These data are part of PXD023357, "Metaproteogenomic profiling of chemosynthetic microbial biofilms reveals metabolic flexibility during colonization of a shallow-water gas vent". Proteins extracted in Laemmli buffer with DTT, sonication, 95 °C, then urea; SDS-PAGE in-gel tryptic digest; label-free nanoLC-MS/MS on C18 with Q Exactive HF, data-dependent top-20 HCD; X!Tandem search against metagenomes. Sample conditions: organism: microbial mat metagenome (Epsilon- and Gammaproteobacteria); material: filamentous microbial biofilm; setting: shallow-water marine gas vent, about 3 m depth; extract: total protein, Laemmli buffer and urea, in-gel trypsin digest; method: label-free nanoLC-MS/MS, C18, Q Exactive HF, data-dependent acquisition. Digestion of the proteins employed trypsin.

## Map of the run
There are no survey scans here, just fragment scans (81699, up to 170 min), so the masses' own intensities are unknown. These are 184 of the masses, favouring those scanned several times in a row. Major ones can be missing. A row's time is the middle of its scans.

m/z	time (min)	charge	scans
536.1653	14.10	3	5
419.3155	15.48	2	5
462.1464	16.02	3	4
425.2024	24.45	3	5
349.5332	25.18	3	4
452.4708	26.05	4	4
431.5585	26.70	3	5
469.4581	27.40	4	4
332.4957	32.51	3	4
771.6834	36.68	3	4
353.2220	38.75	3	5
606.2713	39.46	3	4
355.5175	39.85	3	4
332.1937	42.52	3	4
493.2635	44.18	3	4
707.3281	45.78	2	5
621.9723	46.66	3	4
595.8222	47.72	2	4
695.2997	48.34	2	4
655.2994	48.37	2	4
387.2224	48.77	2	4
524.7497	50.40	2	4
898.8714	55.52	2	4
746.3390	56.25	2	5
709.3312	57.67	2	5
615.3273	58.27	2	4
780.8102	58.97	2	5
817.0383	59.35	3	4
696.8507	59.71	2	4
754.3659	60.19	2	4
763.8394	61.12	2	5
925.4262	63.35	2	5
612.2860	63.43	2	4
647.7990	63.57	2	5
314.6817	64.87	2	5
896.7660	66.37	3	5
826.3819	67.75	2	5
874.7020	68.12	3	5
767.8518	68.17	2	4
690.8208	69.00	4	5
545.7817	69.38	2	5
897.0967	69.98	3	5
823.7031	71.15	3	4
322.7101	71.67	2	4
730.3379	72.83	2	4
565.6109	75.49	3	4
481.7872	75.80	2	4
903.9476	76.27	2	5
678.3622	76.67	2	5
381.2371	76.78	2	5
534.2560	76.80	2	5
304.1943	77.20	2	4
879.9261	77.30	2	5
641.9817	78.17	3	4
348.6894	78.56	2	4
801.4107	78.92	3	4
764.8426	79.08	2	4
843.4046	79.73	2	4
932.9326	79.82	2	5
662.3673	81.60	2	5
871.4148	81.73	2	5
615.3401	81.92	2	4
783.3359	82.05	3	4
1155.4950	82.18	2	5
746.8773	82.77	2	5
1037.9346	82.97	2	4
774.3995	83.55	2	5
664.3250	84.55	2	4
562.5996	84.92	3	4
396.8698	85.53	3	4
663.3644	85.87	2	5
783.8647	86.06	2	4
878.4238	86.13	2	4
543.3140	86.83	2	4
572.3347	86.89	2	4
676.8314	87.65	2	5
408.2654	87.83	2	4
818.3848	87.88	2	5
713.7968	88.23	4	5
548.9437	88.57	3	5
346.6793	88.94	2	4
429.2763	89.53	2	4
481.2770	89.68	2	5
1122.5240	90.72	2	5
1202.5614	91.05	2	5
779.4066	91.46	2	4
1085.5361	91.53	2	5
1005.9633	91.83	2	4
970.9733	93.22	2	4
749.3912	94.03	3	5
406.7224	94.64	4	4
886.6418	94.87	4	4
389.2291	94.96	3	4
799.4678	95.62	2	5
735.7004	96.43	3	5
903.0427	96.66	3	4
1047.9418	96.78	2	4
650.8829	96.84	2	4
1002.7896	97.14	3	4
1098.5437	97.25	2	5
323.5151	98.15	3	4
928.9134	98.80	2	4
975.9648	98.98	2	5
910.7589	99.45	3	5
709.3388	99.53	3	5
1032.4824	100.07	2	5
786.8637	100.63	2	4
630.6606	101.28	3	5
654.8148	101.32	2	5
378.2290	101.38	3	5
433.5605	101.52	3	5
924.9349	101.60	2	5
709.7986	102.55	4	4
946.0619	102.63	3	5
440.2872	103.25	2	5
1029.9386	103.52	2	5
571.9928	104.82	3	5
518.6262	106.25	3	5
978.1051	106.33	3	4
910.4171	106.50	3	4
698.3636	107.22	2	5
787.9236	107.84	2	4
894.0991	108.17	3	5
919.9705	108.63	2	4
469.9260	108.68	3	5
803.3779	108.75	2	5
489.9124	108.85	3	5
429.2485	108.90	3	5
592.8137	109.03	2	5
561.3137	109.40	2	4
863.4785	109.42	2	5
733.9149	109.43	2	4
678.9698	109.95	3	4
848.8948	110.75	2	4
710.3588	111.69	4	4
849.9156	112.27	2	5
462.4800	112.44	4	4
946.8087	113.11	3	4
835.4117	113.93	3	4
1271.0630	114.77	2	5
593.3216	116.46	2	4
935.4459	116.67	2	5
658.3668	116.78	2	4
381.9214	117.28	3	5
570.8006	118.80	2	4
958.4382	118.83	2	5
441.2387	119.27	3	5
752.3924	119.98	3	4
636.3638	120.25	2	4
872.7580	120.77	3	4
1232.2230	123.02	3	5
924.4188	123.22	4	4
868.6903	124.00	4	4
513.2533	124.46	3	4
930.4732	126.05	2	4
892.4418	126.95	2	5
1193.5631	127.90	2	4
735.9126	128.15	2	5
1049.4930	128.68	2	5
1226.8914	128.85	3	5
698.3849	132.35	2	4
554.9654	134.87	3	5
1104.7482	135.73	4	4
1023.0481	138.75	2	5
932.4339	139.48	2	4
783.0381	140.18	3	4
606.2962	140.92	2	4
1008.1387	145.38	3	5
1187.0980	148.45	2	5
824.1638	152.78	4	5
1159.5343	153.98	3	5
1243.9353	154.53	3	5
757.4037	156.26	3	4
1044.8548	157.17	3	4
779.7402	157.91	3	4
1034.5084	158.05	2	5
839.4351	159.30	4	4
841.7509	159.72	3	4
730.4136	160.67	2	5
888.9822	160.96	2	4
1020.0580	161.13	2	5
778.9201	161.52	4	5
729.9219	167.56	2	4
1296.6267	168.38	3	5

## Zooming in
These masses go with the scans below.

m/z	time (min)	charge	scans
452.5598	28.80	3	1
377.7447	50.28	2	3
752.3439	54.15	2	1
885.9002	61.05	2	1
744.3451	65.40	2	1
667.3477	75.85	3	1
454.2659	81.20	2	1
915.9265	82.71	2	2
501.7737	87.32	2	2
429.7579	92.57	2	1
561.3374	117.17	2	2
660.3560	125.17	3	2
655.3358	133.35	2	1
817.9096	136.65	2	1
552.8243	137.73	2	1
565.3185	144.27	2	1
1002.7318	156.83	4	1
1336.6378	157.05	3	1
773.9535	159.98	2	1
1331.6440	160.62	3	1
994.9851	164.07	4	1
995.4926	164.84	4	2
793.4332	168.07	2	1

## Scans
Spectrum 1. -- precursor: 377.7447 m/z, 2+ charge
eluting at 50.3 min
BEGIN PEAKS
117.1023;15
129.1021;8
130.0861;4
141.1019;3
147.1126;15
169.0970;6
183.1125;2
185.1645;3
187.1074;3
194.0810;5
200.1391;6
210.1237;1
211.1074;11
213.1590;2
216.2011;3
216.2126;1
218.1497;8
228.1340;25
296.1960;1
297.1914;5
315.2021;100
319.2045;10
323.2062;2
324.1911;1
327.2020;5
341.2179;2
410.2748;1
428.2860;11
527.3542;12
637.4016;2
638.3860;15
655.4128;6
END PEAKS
Peak annotations:
129.1021,y1-H2O
130.0861,y1-NH3
141.1019,internal PA-CO
147.1126,y1
169.0970,internal PA
185.1645,internal VI-CO
200.1391,a2
210.1237,b2-H2O
211.1074,b2-NH3
213.1590,internal VI
218.1497,y2
228.1340,b2
297.1914,y3-H2O
315.2021,y3
327.2020,b3
341.2179,internal QVI
410.2748,y4-H2O
428.2860,y4
527.3542,y5
638.3860,y6-NH3
655.4128,y6
Best match: VQVIPAK
Confidence: good

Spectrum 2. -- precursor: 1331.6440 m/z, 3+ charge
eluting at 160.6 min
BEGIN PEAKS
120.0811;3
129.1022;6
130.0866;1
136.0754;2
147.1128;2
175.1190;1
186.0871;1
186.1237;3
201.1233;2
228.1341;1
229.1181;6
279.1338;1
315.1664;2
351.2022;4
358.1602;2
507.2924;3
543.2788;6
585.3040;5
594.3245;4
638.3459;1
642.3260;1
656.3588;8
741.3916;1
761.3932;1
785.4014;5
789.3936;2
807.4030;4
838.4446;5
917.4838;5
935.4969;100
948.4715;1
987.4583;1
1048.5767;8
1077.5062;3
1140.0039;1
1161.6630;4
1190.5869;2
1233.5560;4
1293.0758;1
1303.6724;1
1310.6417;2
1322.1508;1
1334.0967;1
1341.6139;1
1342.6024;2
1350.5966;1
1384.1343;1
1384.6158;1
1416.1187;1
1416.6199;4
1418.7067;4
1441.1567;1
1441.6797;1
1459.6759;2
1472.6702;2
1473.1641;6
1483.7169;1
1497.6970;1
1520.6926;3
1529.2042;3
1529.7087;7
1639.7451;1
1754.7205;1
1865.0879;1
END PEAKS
Peak annotations:
120.0811,immonium F
129.1022,y1-H2O
130.0866,y1-NH3
136.0754,immonium Y
147.1128,y1
186.1237,internal GK
201.1233,a2
229.1181,b2
315.1664,internal EGK
351.2022,y3
358.1602,b3
507.2924,y5
543.2788,b5
585.3040,internal PPFSGV
594.3245,y6
638.3459,b6-H2O
656.3588,b6
741.3916,y7
785.4014,b7
838.4446,y8
917.4838,y9-H2O
935.4969,y9
948.4715,b8
987.4583,b17++
1048.5767,y10
1077.5062,b9
1161.6630,y11
1190.5869,b10
1233.5560,b21++
1303.6724,b11
1334.0967,b23-NH3++
1342.6024,b23++
1416.1187,b24++
1416.6199,b24++ isotope
1418.7067,b12
1472.6702,b25++
1473.1641,b25++ isotope
1520.6926,b26-NH3++
1529.2042,b26++
1529.7087,b26++ isotope
Best match: VEEGKIEYELLDGTMHEETFDFAM(ox)LIPPFSGVGFK as its M+1 isotope
Confidence: good

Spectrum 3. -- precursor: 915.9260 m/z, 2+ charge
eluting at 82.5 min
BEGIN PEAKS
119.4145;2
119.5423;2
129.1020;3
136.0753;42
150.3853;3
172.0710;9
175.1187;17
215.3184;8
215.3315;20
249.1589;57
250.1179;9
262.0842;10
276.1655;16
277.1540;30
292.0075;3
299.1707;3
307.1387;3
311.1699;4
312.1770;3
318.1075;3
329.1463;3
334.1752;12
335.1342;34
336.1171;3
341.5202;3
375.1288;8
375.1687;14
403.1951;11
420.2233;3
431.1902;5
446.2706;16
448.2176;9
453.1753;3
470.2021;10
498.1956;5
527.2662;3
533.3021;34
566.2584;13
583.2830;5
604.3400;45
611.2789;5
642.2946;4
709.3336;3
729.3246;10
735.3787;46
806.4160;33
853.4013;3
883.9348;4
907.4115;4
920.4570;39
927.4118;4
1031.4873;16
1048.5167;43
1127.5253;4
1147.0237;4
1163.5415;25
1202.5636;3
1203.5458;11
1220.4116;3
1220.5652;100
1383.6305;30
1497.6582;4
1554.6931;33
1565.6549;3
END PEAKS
Peak annotations:
136.0753,immonium Y
172.0710,internal GN
175.1187,y1
249.1589,a2
276.1655,y2
277.1540,b2
334.1752,b3
335.1342,internal YGN
336.1171,internal YGD
420.2233,a4
431.1902,b4-NH3
446.2706,y4
448.2176,b4
498.1956,internal YGNY
533.3021,y5
583.2830,a5
604.3400,y6
611.2789,b5
735.3787,y7
806.4160,y8
907.4115,precursor-NH3++
920.4570,y9
1031.4873,y10-NH3
1048.5167,y10
1163.5415,y11
1202.5636,y12-H2O
1203.5458,y12-NH3
1220.5652,y12
1383.6305,y13
1497.6582,y14
1554.6931,y15
Best match: IYGNYGDQNAMASGITR
Confidence: good
Other candidates: IYGNYGDQNAMASGLTR, speculative

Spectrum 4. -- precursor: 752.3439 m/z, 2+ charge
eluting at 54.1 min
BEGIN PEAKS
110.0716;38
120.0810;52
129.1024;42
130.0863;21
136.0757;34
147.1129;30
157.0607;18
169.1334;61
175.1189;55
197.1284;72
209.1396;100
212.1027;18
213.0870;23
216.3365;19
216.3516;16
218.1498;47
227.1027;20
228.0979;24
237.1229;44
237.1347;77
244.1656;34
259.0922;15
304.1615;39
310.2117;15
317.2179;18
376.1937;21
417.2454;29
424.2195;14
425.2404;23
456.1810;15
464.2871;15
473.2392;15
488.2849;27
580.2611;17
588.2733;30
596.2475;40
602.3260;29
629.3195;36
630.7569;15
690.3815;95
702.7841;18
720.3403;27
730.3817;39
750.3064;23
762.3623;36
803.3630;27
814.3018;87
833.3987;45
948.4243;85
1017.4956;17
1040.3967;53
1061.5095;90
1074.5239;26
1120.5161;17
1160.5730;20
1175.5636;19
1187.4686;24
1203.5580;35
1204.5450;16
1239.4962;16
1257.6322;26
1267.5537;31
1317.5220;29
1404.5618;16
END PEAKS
Peak annotations:
110.0716,immonium H
120.0810,immonium F
129.1024,y1-H2O
130.0863,y1-NH3
147.1129,y1
209.1396,a2
218.1498,y2
237.1347,b2
317.2179,y3
456.1810,b8++
464.2871,y4
473.2392,internal PEFV
690.3815,y6
720.3403,precursor-CH4SO++
750.3064,b7-CH4SO
814.3018,b7
1040.3967,b9
1120.5161,y10
1187.4686,b10
1203.5580,y11-CH4SO
1267.5537,y11
Best match: HVM(ox)EDADPEFVAK
Confidence: firm

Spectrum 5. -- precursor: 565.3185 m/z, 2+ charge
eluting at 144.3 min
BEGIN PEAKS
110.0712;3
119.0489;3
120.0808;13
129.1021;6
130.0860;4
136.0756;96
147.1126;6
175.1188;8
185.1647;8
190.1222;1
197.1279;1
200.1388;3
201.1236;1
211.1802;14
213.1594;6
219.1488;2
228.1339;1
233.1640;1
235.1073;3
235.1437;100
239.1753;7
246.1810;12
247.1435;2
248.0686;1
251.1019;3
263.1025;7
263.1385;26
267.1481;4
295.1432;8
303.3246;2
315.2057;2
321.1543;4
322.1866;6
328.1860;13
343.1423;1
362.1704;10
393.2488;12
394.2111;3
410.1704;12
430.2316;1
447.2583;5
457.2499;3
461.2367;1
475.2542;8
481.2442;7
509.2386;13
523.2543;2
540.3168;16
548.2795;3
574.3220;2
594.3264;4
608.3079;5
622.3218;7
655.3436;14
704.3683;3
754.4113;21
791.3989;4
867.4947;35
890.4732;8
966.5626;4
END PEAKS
Peak annotations:
120.0808,immonium F
129.1021,y1-H2O
130.0860,y1-NH3
136.0756,immonium Y
147.1126,y1
185.1647,internal VL-CO
213.1594,internal VL
219.1488,internal FV-CO
235.1073,internal DF-CO
235.1437,a2
246.1810,y2
247.1435,internal FV
263.1025,internal DF
263.1385,b2
267.1481,internal FF-CO
295.1432,internal FF
328.1860,internal LVD
362.1704,internal VDF
393.2488,y3
394.2111,internal FFV
410.1704,internal DFF
475.2542,internal LVDF
509.2386,internal VDFF
540.3168,y4
655.3436,y5
754.4113,y6
867.4947,y7
966.5626,y8
Best match: YVLVDFFVK
Confidence: firm

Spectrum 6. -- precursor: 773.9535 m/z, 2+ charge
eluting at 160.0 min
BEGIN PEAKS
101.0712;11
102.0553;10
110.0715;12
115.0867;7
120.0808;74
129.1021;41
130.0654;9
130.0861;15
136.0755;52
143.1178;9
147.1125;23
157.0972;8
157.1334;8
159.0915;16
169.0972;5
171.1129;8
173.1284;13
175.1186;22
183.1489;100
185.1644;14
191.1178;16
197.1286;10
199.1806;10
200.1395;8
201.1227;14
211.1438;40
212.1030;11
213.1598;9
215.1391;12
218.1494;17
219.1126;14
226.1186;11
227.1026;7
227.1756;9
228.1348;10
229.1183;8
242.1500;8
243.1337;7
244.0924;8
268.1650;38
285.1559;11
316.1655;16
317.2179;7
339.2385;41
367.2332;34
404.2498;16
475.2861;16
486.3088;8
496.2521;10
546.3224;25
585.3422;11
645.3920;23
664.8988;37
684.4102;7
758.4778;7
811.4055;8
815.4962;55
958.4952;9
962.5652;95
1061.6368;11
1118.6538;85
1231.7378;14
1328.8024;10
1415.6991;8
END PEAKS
Peak annotations:
120.0808,immonium F
129.1021,y1-H2O
130.0861,y1-NH3
143.1178,internal IG-CO
147.1125,y1
157.0972,internal GV
169.0972,internal AP
171.1129,internal IG
183.1489,internal PI-CO
185.1644,internal LV-CO
191.1178,a2
200.1395,y2-H2O
201.1227,y2-NH3
211.1438,internal PI
213.1598,internal LV
218.1494,y2
219.1126,b2
242.1500,internal VAA
268.1650,internal PIG
316.1655,b3
317.2179,y3
367.2332,internal PIGV
404.2498,y4
475.2861,y5
546.3224,y6
585.3422,b6
645.3920,y7
664.8988,y14++
758.4778,y8
815.4962,y9
962.5652,y10
1061.6368,y11
1118.6538,y12
1231.7378,y13
1328.8024,y14
Best match: FAPIGVFGLVAASVAK
Confidence: firm

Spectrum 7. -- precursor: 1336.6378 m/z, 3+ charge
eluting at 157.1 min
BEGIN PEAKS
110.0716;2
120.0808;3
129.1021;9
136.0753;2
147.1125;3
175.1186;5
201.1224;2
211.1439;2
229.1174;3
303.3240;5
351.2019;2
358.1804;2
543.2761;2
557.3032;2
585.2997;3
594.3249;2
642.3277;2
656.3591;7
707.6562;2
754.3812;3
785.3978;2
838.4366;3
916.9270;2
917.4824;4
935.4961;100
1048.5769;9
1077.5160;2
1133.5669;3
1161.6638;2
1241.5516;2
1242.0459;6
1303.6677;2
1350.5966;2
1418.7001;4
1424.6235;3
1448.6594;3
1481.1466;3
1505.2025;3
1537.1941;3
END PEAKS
Peak annotations:
110.0716,immonium H
120.0808,immonium F
129.1021,y1-H2O
136.0753,immonium Y
147.1125,y1
201.1224,a2
211.1439,internal IP
229.1174,b2
351.2019,y3
543.2761,b5
585.2997,internal PPFSGV
594.3249,y6
656.3591,b6
785.3978,b7
838.4366,y8
917.4824,y9-H2O
935.4961,y9
1048.5769,y10
1077.5160,b9
1161.6638,y11
1241.5516,b21++
1242.0459,b21++ isotope
1303.6677,b11
1350.5966,b23++
1418.7001,b12
1537.1941,b26++
Best match: VEEGKIEYELLDGTM(ox)HEETFDFAM(ox)LIPPFSGVGFK
Confidence: good

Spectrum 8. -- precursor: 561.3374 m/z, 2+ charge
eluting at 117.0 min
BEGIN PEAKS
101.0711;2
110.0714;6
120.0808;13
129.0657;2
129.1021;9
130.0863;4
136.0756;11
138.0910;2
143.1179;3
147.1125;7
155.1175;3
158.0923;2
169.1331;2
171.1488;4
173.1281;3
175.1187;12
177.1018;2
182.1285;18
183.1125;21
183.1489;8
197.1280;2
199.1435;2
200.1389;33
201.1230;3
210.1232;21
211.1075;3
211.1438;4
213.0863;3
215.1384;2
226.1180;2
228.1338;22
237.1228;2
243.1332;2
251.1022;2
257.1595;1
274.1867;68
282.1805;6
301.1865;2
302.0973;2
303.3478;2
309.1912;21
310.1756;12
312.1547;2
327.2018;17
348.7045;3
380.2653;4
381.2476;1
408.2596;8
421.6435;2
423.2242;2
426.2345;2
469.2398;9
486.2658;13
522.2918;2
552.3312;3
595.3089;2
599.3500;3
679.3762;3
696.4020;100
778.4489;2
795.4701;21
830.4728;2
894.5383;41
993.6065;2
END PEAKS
Peak annotations:
101.0711,a1
158.0923,y1-NH3
169.1331,internal VP-CO
171.1488,internal VV-CO
175.1187,y1
183.1489,internal PL-CO
197.1280,internal VP
199.1435,internal VV
200.1389,a2
210.1232,b2-H2O
211.1075,b2-NH3
211.1438,internal PL
213.0863,internal PD
228.1338,b2
257.1595,y2-NH3
274.1867,y2
309.1912,b3-H2O
310.1756,b3-NH3
312.1547,internal PDV
327.2018,b3
348.7045,y6++
408.2596,b4-H2O
423.2242,internal PLPD
469.2398,y4-NH3
486.2658,y4
522.2918,internal PLPDV
552.3312,precursor-H2O++
599.3500,y5
679.3762,y6-NH3
696.4020,y6
778.4489,y7-NH3
795.4701,y7
830.4728,b8-H2O
894.5383,y8
993.6065,y9
Best match: QVVVPLPDVR
Confidence: firm

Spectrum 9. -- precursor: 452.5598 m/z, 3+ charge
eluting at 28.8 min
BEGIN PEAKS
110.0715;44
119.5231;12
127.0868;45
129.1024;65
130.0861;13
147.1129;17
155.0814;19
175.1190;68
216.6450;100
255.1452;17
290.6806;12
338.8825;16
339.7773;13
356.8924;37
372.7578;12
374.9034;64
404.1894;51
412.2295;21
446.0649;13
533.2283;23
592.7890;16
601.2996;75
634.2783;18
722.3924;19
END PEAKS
Peak annotations:
127.0868,a2
155.0814,b2
175.1190,y1
255.1452,b5++
404.1894,y3
412.2295,b4
533.2283,y4
592.7890,y10-NH3++
601.2996,y10++
634.2783,y5
722.3924,b7
Best match: GPTRPVNTENDR
Confidence: firm

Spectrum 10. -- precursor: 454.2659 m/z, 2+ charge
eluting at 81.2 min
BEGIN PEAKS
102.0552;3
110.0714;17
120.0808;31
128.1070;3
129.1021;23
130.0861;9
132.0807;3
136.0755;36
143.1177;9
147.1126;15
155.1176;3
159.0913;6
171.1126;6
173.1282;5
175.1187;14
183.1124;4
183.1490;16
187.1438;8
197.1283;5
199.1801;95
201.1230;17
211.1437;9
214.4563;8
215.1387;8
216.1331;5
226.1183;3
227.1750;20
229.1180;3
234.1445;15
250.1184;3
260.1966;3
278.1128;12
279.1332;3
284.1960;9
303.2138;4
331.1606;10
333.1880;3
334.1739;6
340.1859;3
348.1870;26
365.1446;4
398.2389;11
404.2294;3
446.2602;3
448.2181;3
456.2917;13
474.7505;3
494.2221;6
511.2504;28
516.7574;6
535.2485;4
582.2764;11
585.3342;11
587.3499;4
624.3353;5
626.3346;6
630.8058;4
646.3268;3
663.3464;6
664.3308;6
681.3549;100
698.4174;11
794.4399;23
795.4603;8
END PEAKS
Peak annotations:
129.1021,y1-H2O
130.0861,y1-NH3
136.0755,immonium Y
143.1177,internal LG-CO
147.1126,y1
171.1126,internal LG
199.1801,a2
216.1331,y2-H2O
227.1750,b2
234.1445,y2
250.1184,internal YN-CO
278.1128,internal YN
284.1960,b3
331.1606,y3-NH3
334.1739,internal GLY
348.1870,y3
365.1446,internal YNS
448.2181,internal GLYN
494.2221,y4-NH3
511.2504,y4
624.3353,y5
663.3464,y6-H2O
664.3308,y6-NH3
681.3549,y6
794.4399,y7
Best match: LLGLYNSK
Confidence: tentative
Other candidates: IIGLYNSK, tentative

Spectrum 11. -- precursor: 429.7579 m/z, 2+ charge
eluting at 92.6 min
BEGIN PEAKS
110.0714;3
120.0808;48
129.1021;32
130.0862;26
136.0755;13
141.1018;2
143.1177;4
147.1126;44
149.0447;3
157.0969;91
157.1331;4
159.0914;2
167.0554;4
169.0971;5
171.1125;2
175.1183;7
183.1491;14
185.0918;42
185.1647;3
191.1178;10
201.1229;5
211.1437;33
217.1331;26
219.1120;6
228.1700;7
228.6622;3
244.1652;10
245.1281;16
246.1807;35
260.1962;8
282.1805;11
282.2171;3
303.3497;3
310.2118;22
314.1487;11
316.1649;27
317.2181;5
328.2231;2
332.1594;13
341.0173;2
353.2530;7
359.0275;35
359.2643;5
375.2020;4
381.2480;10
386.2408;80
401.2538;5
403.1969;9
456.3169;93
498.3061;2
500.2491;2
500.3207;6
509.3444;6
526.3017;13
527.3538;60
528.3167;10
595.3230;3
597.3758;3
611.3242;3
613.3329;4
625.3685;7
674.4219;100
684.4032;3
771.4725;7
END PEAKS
Peak annotations:
120.0808,immonium F
129.1021,y1-H2O
130.0862,y1-NH3
141.1018,internal AP-CO
147.1126,y1
157.0969,a2
169.0971,internal AP
183.1491,internal PI-CO
185.0918,b2
191.1178,internal FA-CO
211.1437,internal PI
217.1331,internal PF-CO
219.1120,internal FA
228.1700,y2-H2O
228.6622,y4++
245.1281,internal PF
246.1807,y2
282.1805,internal API
310.2118,internal PIV
314.1487,b3-H2O
316.1649,internal PFA
332.1594,b3
359.2643,y3
375.2020,a4
381.2480,internal APIV
386.2408,y7++
403.1969,b4
456.3169,y4
500.2491,b5
526.3017,internal PFAPI
527.3538,y5
595.3230,b6-H2O
613.3329,b6
625.3685,internal PFAPIV
674.4219,y6
771.4725,y7
Best match: SPFAPIVK
Confidence: firm

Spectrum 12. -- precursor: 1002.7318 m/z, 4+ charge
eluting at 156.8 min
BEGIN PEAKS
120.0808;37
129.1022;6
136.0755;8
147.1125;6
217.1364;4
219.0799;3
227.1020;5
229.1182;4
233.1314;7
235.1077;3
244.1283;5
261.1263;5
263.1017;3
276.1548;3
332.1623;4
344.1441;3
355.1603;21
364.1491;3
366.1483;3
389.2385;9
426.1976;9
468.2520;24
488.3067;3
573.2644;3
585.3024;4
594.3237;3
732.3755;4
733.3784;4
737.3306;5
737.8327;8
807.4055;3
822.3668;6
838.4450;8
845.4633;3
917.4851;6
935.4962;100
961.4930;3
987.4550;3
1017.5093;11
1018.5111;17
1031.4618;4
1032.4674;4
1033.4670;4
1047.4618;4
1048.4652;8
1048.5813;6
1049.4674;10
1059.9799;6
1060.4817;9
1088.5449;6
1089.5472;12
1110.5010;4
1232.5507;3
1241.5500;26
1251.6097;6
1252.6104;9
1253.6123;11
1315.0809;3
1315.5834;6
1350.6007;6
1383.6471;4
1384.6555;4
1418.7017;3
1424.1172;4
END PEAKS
The same neutral mass as scan 7, at another charge and at about the same time. Shared peaks include that scan's b12, b21++, b23++, y1, y6, y8, y9 and y10.
Peak annotations:
120.0808,immonium F
129.1022,y1-H2O
136.0755,immonium Y
147.1125,y1
219.0799,internal AM(ox)
229.1182,b2
233.1314,internal M(ox)L-CO
235.1077,internal FS
244.1283,internal SGV
261.1263,internal M(ox)L
263.1017,internal FD
332.1623,internal AM(ox)L
364.1491,internal TFD
366.1483,internal FAM(ox)
468.2520,y9++
585.3024,internal PPFSGV
594.3237,y6
838.4450,y8
917.4851,y9-H2O
935.4962,y9
1048.5813,y10
1059.9799,b18++
1060.4817,b9-NH3
1110.5010,b19++
1232.5507,b21-H2O++
1241.5500,b21++
1315.0809,b22++
1315.5834,b22++ isotope
1350.6007,b23++
1418.7017,b12
1424.1172,b24++
Best match: VEEGKIEYELLDGTM(ox)HEETFDFAM(ox)LIPPFSGVGFK
Confidence: good

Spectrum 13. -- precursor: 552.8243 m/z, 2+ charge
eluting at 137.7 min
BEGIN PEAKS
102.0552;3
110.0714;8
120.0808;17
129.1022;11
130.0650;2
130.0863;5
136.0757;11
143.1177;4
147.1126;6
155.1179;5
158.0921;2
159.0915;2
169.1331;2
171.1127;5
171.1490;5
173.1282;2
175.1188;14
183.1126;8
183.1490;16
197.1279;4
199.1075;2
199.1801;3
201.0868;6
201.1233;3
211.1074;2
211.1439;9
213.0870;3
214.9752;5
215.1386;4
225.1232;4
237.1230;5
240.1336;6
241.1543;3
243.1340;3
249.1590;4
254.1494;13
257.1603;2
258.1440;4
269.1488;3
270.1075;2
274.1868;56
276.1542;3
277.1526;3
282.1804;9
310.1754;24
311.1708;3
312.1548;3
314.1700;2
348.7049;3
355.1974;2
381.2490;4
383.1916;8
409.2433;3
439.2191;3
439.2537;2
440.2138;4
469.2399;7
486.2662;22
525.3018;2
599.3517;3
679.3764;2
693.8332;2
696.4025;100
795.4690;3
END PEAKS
Compared with scan 8, the neutral mass is about 17.03 Da lighter. The peaks in common include that scan's y1, y2, y4, y5, y6, y6++ and y7. Shifted by that mass: scan 8's b2 to 211.1074, b3 to 310.1754.
Peak annotations:
158.0921,y1-NH3
169.1331,internal VP-CO
175.1188,y1
183.1126,a2
183.1490,internal PL-CO
197.1279,internal VP
211.1074,b2
211.1439,internal PL
213.0870,internal PD
257.1603,y2-NH3
274.1868,y2
282.1804,a3
310.1754,b3
312.1548,internal PDV
348.7049,y6++
381.2490,a4
409.2433,b4
469.2399,y4-NH3
486.2662,y4
599.3517,y5
679.3764,y6-NH3
696.4025,y6
795.4690,y7
Best match: (pyro)-QVVVPLPDVR
Confidence: firm

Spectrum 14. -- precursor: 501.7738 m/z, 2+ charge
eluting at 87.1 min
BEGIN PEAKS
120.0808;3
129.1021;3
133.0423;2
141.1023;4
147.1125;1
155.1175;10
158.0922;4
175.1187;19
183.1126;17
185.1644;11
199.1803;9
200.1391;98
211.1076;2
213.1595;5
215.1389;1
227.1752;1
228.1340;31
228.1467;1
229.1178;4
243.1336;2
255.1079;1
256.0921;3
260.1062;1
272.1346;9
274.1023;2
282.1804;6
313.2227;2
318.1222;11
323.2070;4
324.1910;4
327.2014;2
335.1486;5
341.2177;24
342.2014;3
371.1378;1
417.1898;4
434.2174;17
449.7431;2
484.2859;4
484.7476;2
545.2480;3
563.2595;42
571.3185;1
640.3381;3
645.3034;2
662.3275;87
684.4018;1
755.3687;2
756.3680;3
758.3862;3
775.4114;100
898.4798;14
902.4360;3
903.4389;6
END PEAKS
Peak annotations:
133.0423,immonium C(cam)
158.0922,y1-NH3
175.1187,y1
185.1644,internal LV-CO
199.1803,internal LL-CO
200.1391,a2
211.1076,b2-NH3
213.1595,internal LV
227.1752,internal LL
228.1340,b2
229.1178,internal VE
260.1062,internal VC(cam)
313.2227,a3
318.1222,y2-NH3
323.2070,b3-H2O
324.1910,b3-NH3
335.1486,y2
341.2177,b3
342.2014,internal LVE
417.1898,y3-NH3
434.2174,y3
545.2480,y4-H2O
563.2595,y4
645.3034,y5-NH3
662.3275,y5
758.3862,y6-NH3
775.4114,y6
Best match: NLLVEVC(cam)R
Confidence: good

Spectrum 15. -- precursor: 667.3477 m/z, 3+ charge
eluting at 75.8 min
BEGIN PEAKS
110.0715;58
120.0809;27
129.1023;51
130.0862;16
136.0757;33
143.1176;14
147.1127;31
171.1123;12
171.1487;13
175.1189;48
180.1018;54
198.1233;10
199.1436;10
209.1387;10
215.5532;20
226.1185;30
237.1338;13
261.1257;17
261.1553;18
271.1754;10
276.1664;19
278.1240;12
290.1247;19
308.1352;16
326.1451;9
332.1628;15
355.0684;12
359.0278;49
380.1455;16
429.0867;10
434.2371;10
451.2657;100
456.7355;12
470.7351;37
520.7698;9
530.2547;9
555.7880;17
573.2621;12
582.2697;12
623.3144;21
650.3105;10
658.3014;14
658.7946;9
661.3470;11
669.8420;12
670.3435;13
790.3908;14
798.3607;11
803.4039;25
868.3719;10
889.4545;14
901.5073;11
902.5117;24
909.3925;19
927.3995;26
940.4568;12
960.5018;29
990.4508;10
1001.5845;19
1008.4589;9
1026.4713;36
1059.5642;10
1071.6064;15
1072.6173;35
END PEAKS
Peak annotations:
110.0715,immonium H
120.0809,immonium F
129.1023,y1-H2O
130.0862,y1-NH3
147.1127,y1
261.1553,y2
470.7351,b9++
530.2547,y5-H2O
555.7880,b11++
661.3470,y6
669.8420,b13++
670.3435,b13++ isotope
790.3908,y7
803.4039,b8
889.4545,y8
940.4568,b9
960.5018,y9
1059.5642,y10
Best match: KGSPTFGQHVAVELSAENK as its M+1 isotope
Confidence: good

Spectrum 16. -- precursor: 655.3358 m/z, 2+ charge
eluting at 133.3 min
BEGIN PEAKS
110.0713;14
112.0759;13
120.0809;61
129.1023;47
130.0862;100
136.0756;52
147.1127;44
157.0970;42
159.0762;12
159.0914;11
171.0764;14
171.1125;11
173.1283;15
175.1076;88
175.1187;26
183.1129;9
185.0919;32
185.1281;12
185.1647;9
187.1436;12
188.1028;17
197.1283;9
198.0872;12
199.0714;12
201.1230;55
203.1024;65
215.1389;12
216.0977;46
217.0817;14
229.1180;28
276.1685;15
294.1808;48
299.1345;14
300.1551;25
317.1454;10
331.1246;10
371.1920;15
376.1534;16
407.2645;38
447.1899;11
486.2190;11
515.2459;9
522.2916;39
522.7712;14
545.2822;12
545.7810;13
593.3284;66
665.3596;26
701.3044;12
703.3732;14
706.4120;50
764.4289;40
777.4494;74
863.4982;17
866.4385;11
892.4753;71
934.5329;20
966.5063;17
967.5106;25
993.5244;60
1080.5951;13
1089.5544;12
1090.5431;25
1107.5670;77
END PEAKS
Peak annotations:
120.0809,immonium F
129.1023,y1-H2O
130.0862,y1-NH3
147.1127,y1
175.1076,a2
185.0919,b2-H2O
185.1281,internal AL
188.1028,internal TN-CO
198.0872,internal TN-H2O
199.0714,internal TD-H2O
201.1230,internal DL-CO
203.1024,b2
216.0977,internal TN
217.0817,internal TD
229.1180,internal DL
276.1685,y2-H2O
294.1808,y2
299.1345,b3-H2O
300.1551,internal DAL
317.1454,b3
331.1246,internal NTD
371.1920,internal DALA
407.2645,y3
522.2916,y4
545.2822,y10-H2O++
545.7810,y10-H2O++ isotope
593.3284,y5
706.4120,y6
777.4494,y7
892.4753,y8
993.5244,y9
1089.5544,y10-H2O
1090.5431,y10-NH3
1107.5670,y10
Best match: TTNTDALADLFK
Confidence: firm

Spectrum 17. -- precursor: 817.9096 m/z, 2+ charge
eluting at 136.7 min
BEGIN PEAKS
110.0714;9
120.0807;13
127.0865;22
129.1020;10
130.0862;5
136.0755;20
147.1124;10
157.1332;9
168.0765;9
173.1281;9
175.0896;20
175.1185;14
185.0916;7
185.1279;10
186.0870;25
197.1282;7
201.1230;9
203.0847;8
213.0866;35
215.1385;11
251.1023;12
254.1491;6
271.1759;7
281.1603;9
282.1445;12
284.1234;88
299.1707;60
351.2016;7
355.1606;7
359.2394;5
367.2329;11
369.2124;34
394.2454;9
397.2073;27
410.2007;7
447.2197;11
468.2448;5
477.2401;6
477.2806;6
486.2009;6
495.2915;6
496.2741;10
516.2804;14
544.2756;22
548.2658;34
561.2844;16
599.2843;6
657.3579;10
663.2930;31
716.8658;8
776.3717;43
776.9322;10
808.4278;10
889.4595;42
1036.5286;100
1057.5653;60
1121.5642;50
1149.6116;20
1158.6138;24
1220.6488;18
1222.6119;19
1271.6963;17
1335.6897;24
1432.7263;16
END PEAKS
Peak annotations:
120.0807,immonium F
129.1020,y1-H2O
130.0862,y1-NH3
147.1124,y1
175.0896,a2
203.0847,b2
284.1234,internal PDA
397.2073,internal PDAI
447.2197,y4
486.2009,b5
544.2756,internal PDAIF
548.2658,y5
599.2843,b6
657.3579,internal PDAIFI
663.2930,y6
716.8658,y13++
776.3717,y7
889.4595,y8
1036.5286,y9
1149.6116,y10
1220.6488,y11
1432.7263,y13
Best match: AMPDAIFIIDTGNEK
Confidence: firm

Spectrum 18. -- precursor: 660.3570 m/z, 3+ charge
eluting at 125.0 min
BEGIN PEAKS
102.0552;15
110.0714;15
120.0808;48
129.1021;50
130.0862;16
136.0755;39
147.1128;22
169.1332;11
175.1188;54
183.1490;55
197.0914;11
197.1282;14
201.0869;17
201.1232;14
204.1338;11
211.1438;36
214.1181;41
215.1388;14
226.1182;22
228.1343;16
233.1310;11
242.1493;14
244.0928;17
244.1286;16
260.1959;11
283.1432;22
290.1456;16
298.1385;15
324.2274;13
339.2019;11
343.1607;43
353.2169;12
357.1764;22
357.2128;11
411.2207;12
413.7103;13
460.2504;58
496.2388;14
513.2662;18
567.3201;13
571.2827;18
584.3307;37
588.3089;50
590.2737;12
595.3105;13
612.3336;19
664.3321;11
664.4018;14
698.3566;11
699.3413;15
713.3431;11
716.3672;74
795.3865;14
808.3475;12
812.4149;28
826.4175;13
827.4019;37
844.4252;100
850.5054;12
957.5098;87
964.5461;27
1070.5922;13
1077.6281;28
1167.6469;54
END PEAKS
Peak annotations:
102.0552,immonium E
175.1188,y1
183.1490,internal PI-CO
197.0914,b2-NH3
201.0869,internal AE
211.1438,internal PI
214.1181,b2
228.1343,internal GVA
242.1493,internal IQ
244.0928,internal NE
290.1456,y2
298.1385,internal AEP
324.2274,internal PII
343.1607,b3
357.1764,internal NEL
411.2207,internal AEPI
413.7103,y7-H2O++
460.2504,y4
496.2388,b5-NH3
513.2662,b5
571.2827,y5-NH3
584.3307,y10++
588.3089,y5
595.3105,b6-NH3
612.3336,b6
698.3566,y6-H2O
699.3413,y6-NH3
716.3672,y6
795.3865,b8-NH3
812.4149,b8
826.4175,y7-H2O
827.4019,y7-NH3
844.4252,y7
957.5098,y8
1070.5922,y9
1167.6469,y10
Best match: VNELGVAEPIIQQQGLDR
Confidence: firm

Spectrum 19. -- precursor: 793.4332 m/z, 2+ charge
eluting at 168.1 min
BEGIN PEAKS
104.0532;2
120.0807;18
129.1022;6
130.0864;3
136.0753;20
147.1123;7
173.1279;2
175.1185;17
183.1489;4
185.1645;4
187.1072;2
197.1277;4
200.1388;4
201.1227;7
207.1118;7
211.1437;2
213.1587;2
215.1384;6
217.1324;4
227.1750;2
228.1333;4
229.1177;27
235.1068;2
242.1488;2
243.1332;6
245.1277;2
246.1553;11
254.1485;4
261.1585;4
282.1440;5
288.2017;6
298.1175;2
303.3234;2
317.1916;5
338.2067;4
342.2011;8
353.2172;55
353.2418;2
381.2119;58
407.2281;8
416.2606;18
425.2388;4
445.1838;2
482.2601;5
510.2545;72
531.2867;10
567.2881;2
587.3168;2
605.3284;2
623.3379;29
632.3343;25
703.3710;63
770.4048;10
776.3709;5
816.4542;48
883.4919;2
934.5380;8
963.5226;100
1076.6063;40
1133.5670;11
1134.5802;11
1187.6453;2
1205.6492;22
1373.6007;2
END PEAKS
Peak annotations:
120.0807,immonium F
175.1185,y1
185.1645,internal LV-CO
201.1227,internal VE-CO
213.1587,internal LV
215.1384,internal EI-CO
229.1177,internal VE
242.1488,internal VAA
243.1332,internal EI
246.1553,y2
254.1485,a3
261.1585,internal IF
282.1440,b3
317.1916,y3
342.2011,internal LVE
353.2172,a4
381.2119,b4
416.2606,y4
482.2601,y9++
510.2545,b5
531.2867,y5
605.3284,b6-H2O
623.3379,b6
632.3343,y6
703.3710,y7
770.4048,b7
816.4542,y8
883.4919,b8
963.5226,y9
1076.6063,y10
1187.6453,y11-H2O
1205.6492,y11
Best match: (pyro)-QGLVEIFIATDVAAR
Confidence: firm

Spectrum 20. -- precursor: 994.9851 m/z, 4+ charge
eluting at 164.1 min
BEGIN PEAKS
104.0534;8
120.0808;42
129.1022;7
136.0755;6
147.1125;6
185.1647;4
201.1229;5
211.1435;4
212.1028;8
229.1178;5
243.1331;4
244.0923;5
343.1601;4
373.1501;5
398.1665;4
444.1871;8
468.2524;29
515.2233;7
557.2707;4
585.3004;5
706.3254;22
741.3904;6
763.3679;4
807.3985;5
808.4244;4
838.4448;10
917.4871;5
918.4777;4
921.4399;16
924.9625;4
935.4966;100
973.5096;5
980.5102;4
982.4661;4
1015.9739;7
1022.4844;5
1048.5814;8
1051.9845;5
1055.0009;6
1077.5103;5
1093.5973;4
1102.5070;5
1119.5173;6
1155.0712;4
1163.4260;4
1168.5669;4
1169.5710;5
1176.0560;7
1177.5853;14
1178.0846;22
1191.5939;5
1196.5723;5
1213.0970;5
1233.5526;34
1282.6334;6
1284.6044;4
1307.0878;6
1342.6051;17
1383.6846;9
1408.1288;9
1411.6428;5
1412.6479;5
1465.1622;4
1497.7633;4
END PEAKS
Peak annotations:
104.0534,immonium M
120.0808,immonium F
129.1022,y1-H2O
136.0755,immonium Y
147.1125,y1
201.1229,a2
211.1435,internal IP
229.1178,b2
243.1331,internal IE
468.2524,y9++
585.3004,internal PPFSGV
741.3904,y7
838.4448,y8
917.4871,y9-H2O
918.4777,y9-NH3
935.4966,y9
1048.5814,y10
1051.9845,b18++
1077.5103,b9
1102.5070,b19++
1233.5526,b21++
1307.0878,b22++
1342.6051,b23++
1408.1288,b24++
Best match: VEEGKIEYELLDGTMHEETFDFAMLIPPFSGVGFK as its M+1 isotope
Confidence: good

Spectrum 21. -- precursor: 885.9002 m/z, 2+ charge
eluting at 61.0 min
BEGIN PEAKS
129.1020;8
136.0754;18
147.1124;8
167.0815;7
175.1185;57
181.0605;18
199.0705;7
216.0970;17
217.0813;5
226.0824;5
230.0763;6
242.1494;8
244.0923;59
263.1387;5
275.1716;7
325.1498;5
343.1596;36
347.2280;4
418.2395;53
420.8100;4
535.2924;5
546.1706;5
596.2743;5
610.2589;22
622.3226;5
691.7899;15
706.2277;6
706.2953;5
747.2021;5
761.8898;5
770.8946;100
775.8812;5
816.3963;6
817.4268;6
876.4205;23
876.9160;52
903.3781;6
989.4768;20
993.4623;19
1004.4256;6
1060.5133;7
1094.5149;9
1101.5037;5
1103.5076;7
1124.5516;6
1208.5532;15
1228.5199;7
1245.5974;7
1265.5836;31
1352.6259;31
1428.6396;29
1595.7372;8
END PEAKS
Peak annotations:
129.1020,y1-H2O
136.0754,immonium Y
147.1124,y1
216.0970,a2
226.0824,b2-H2O
244.0923,b2
325.1498,b3-H2O
343.1596,b3
347.2280,y3
535.2924,y5
596.2743,y12-NH3++
622.3226,y6
993.4623,y10
1094.5149,y11
1208.5532,y12
1265.5836,y13
1428.6396,y14
Best match: NEVYGNTGGQESGMSIK
Confidence: firm

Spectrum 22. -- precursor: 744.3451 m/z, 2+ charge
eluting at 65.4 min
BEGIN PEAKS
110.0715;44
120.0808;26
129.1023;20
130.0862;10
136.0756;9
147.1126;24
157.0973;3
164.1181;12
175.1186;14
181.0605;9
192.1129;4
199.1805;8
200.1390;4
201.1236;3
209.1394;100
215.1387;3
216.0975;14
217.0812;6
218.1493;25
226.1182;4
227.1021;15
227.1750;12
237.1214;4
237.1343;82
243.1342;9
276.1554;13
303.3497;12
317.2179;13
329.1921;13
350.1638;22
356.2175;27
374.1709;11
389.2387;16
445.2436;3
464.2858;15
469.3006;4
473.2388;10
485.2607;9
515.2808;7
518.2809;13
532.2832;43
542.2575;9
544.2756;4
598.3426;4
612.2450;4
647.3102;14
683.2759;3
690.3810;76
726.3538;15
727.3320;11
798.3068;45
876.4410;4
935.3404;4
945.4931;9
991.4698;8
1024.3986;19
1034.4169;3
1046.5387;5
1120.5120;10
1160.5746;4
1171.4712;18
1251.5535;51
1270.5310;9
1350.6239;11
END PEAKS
Compared with scan 4, this peptide measures about 16.00 Da lighter. Shared peaks include scan 4's b2, y1, y2, y3, y4, y6 and y10. Shifted by that mass: scan 4's b7 to 798.3068, b9 to 1024.3986, b10 to 1171.4712, y11 to 1251.5535.
Peak annotations:
110.0715,immonium H
120.0808,immonium F
129.1023,y1-H2O
130.0862,y1-NH3
147.1126,y1
200.1390,y2-H2O
201.1236,y2-NH3
209.1394,a2
218.1493,y2
227.1021,internal PE
237.1343,b2
317.2179,y3
350.1638,b3-H2O
374.1709,internal PEF
464.2858,y4
473.2388,internal PEFV
544.2756,internal PEFVA
612.2450,b5
683.2759,b6
690.3810,y6
798.3068,b7
876.4410,y8
991.4698,y9
1024.3986,b9
1120.5120,y10
1171.4712,b10
1251.5535,y11
1270.5310,b11
1350.6239,y12
Best match: HVMEDADPEFVAK
Confidence: firm

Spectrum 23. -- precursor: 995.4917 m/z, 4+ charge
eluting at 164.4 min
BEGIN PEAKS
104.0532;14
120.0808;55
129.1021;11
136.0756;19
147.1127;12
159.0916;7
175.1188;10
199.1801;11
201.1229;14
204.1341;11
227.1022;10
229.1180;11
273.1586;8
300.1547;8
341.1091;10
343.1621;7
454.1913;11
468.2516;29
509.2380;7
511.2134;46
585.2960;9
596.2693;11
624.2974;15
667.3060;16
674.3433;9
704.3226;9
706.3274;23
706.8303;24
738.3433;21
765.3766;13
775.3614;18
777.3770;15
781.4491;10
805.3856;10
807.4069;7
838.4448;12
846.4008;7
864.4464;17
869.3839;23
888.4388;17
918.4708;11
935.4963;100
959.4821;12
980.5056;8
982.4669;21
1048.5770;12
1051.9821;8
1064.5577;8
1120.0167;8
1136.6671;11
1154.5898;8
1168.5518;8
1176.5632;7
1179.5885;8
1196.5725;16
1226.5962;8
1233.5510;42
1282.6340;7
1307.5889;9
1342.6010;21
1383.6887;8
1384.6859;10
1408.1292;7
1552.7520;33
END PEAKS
Peak annotations:
104.0532,immonium M
120.0808,immonium F
129.1021,y1-H2O
136.0756,immonium Y
147.1127,y1
201.1229,a2
229.1180,b2
468.2516,y9++
838.4448,y8
918.4708,y9-NH3
935.4963,y9
1048.5770,y10
1051.9821,b18++
1233.5510,b21++
1342.6010,b23++
1408.1292,b24++
Best match: VEEGKIEYELLDGTMHEETFDFAMLIPPFSGVGFK as its M+3 isotope
Confidence: good

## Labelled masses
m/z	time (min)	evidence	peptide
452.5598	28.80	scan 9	GPTRPVNTENDR
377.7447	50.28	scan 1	VQVIPAK
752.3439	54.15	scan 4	HVM(ox)EDADPEFVAK
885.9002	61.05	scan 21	NEVYGNTGGQESGMSIK
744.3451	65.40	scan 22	HVMEDADPEFVAK
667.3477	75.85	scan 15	KGSPTFGQHVAVELSAENK as its M+1 isotope
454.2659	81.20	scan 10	LLGLYNSK (I or L uncertain)
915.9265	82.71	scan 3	IYGNYGDQNAMASGITR
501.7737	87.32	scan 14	NLLVEVC(cam)R
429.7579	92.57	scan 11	SPFAPIVK
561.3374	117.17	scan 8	QVVVPLPDVR
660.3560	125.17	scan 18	VNELGVAEPIIQQQGLDR
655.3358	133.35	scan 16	TTNTDALADLFK
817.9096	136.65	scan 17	AMPDAIFIIDTGNEK
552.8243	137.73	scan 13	(pyro)-QVVVPLPDVR
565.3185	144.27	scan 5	YVLVDFFVK
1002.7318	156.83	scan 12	VEEGKIEYELLDGTM(ox)HEETFDFAM(ox)LIPPFSGVGFK
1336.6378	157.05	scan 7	VEEGKIEYELLDGTM(ox)HEETFDFAM(ox)LIPPFSGVGFK
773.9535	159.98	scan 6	FAPIGVFGLVAASVAK
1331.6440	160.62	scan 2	VEEGKIEYELLDGTMHEETFDFAM(ox)LIPPFSGVGFK as its M+1 isotope
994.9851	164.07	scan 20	VEEGKIEYELLDGTMHEETFDFAMLIPPFSGVGFK as its M+1 isotope
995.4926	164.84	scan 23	VEEGKIEYELLDGTMHEETFDFAMLIPPFSGVGFK as its M+3 isotope
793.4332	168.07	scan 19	(pyro)-QGLVEIFIATDVAAR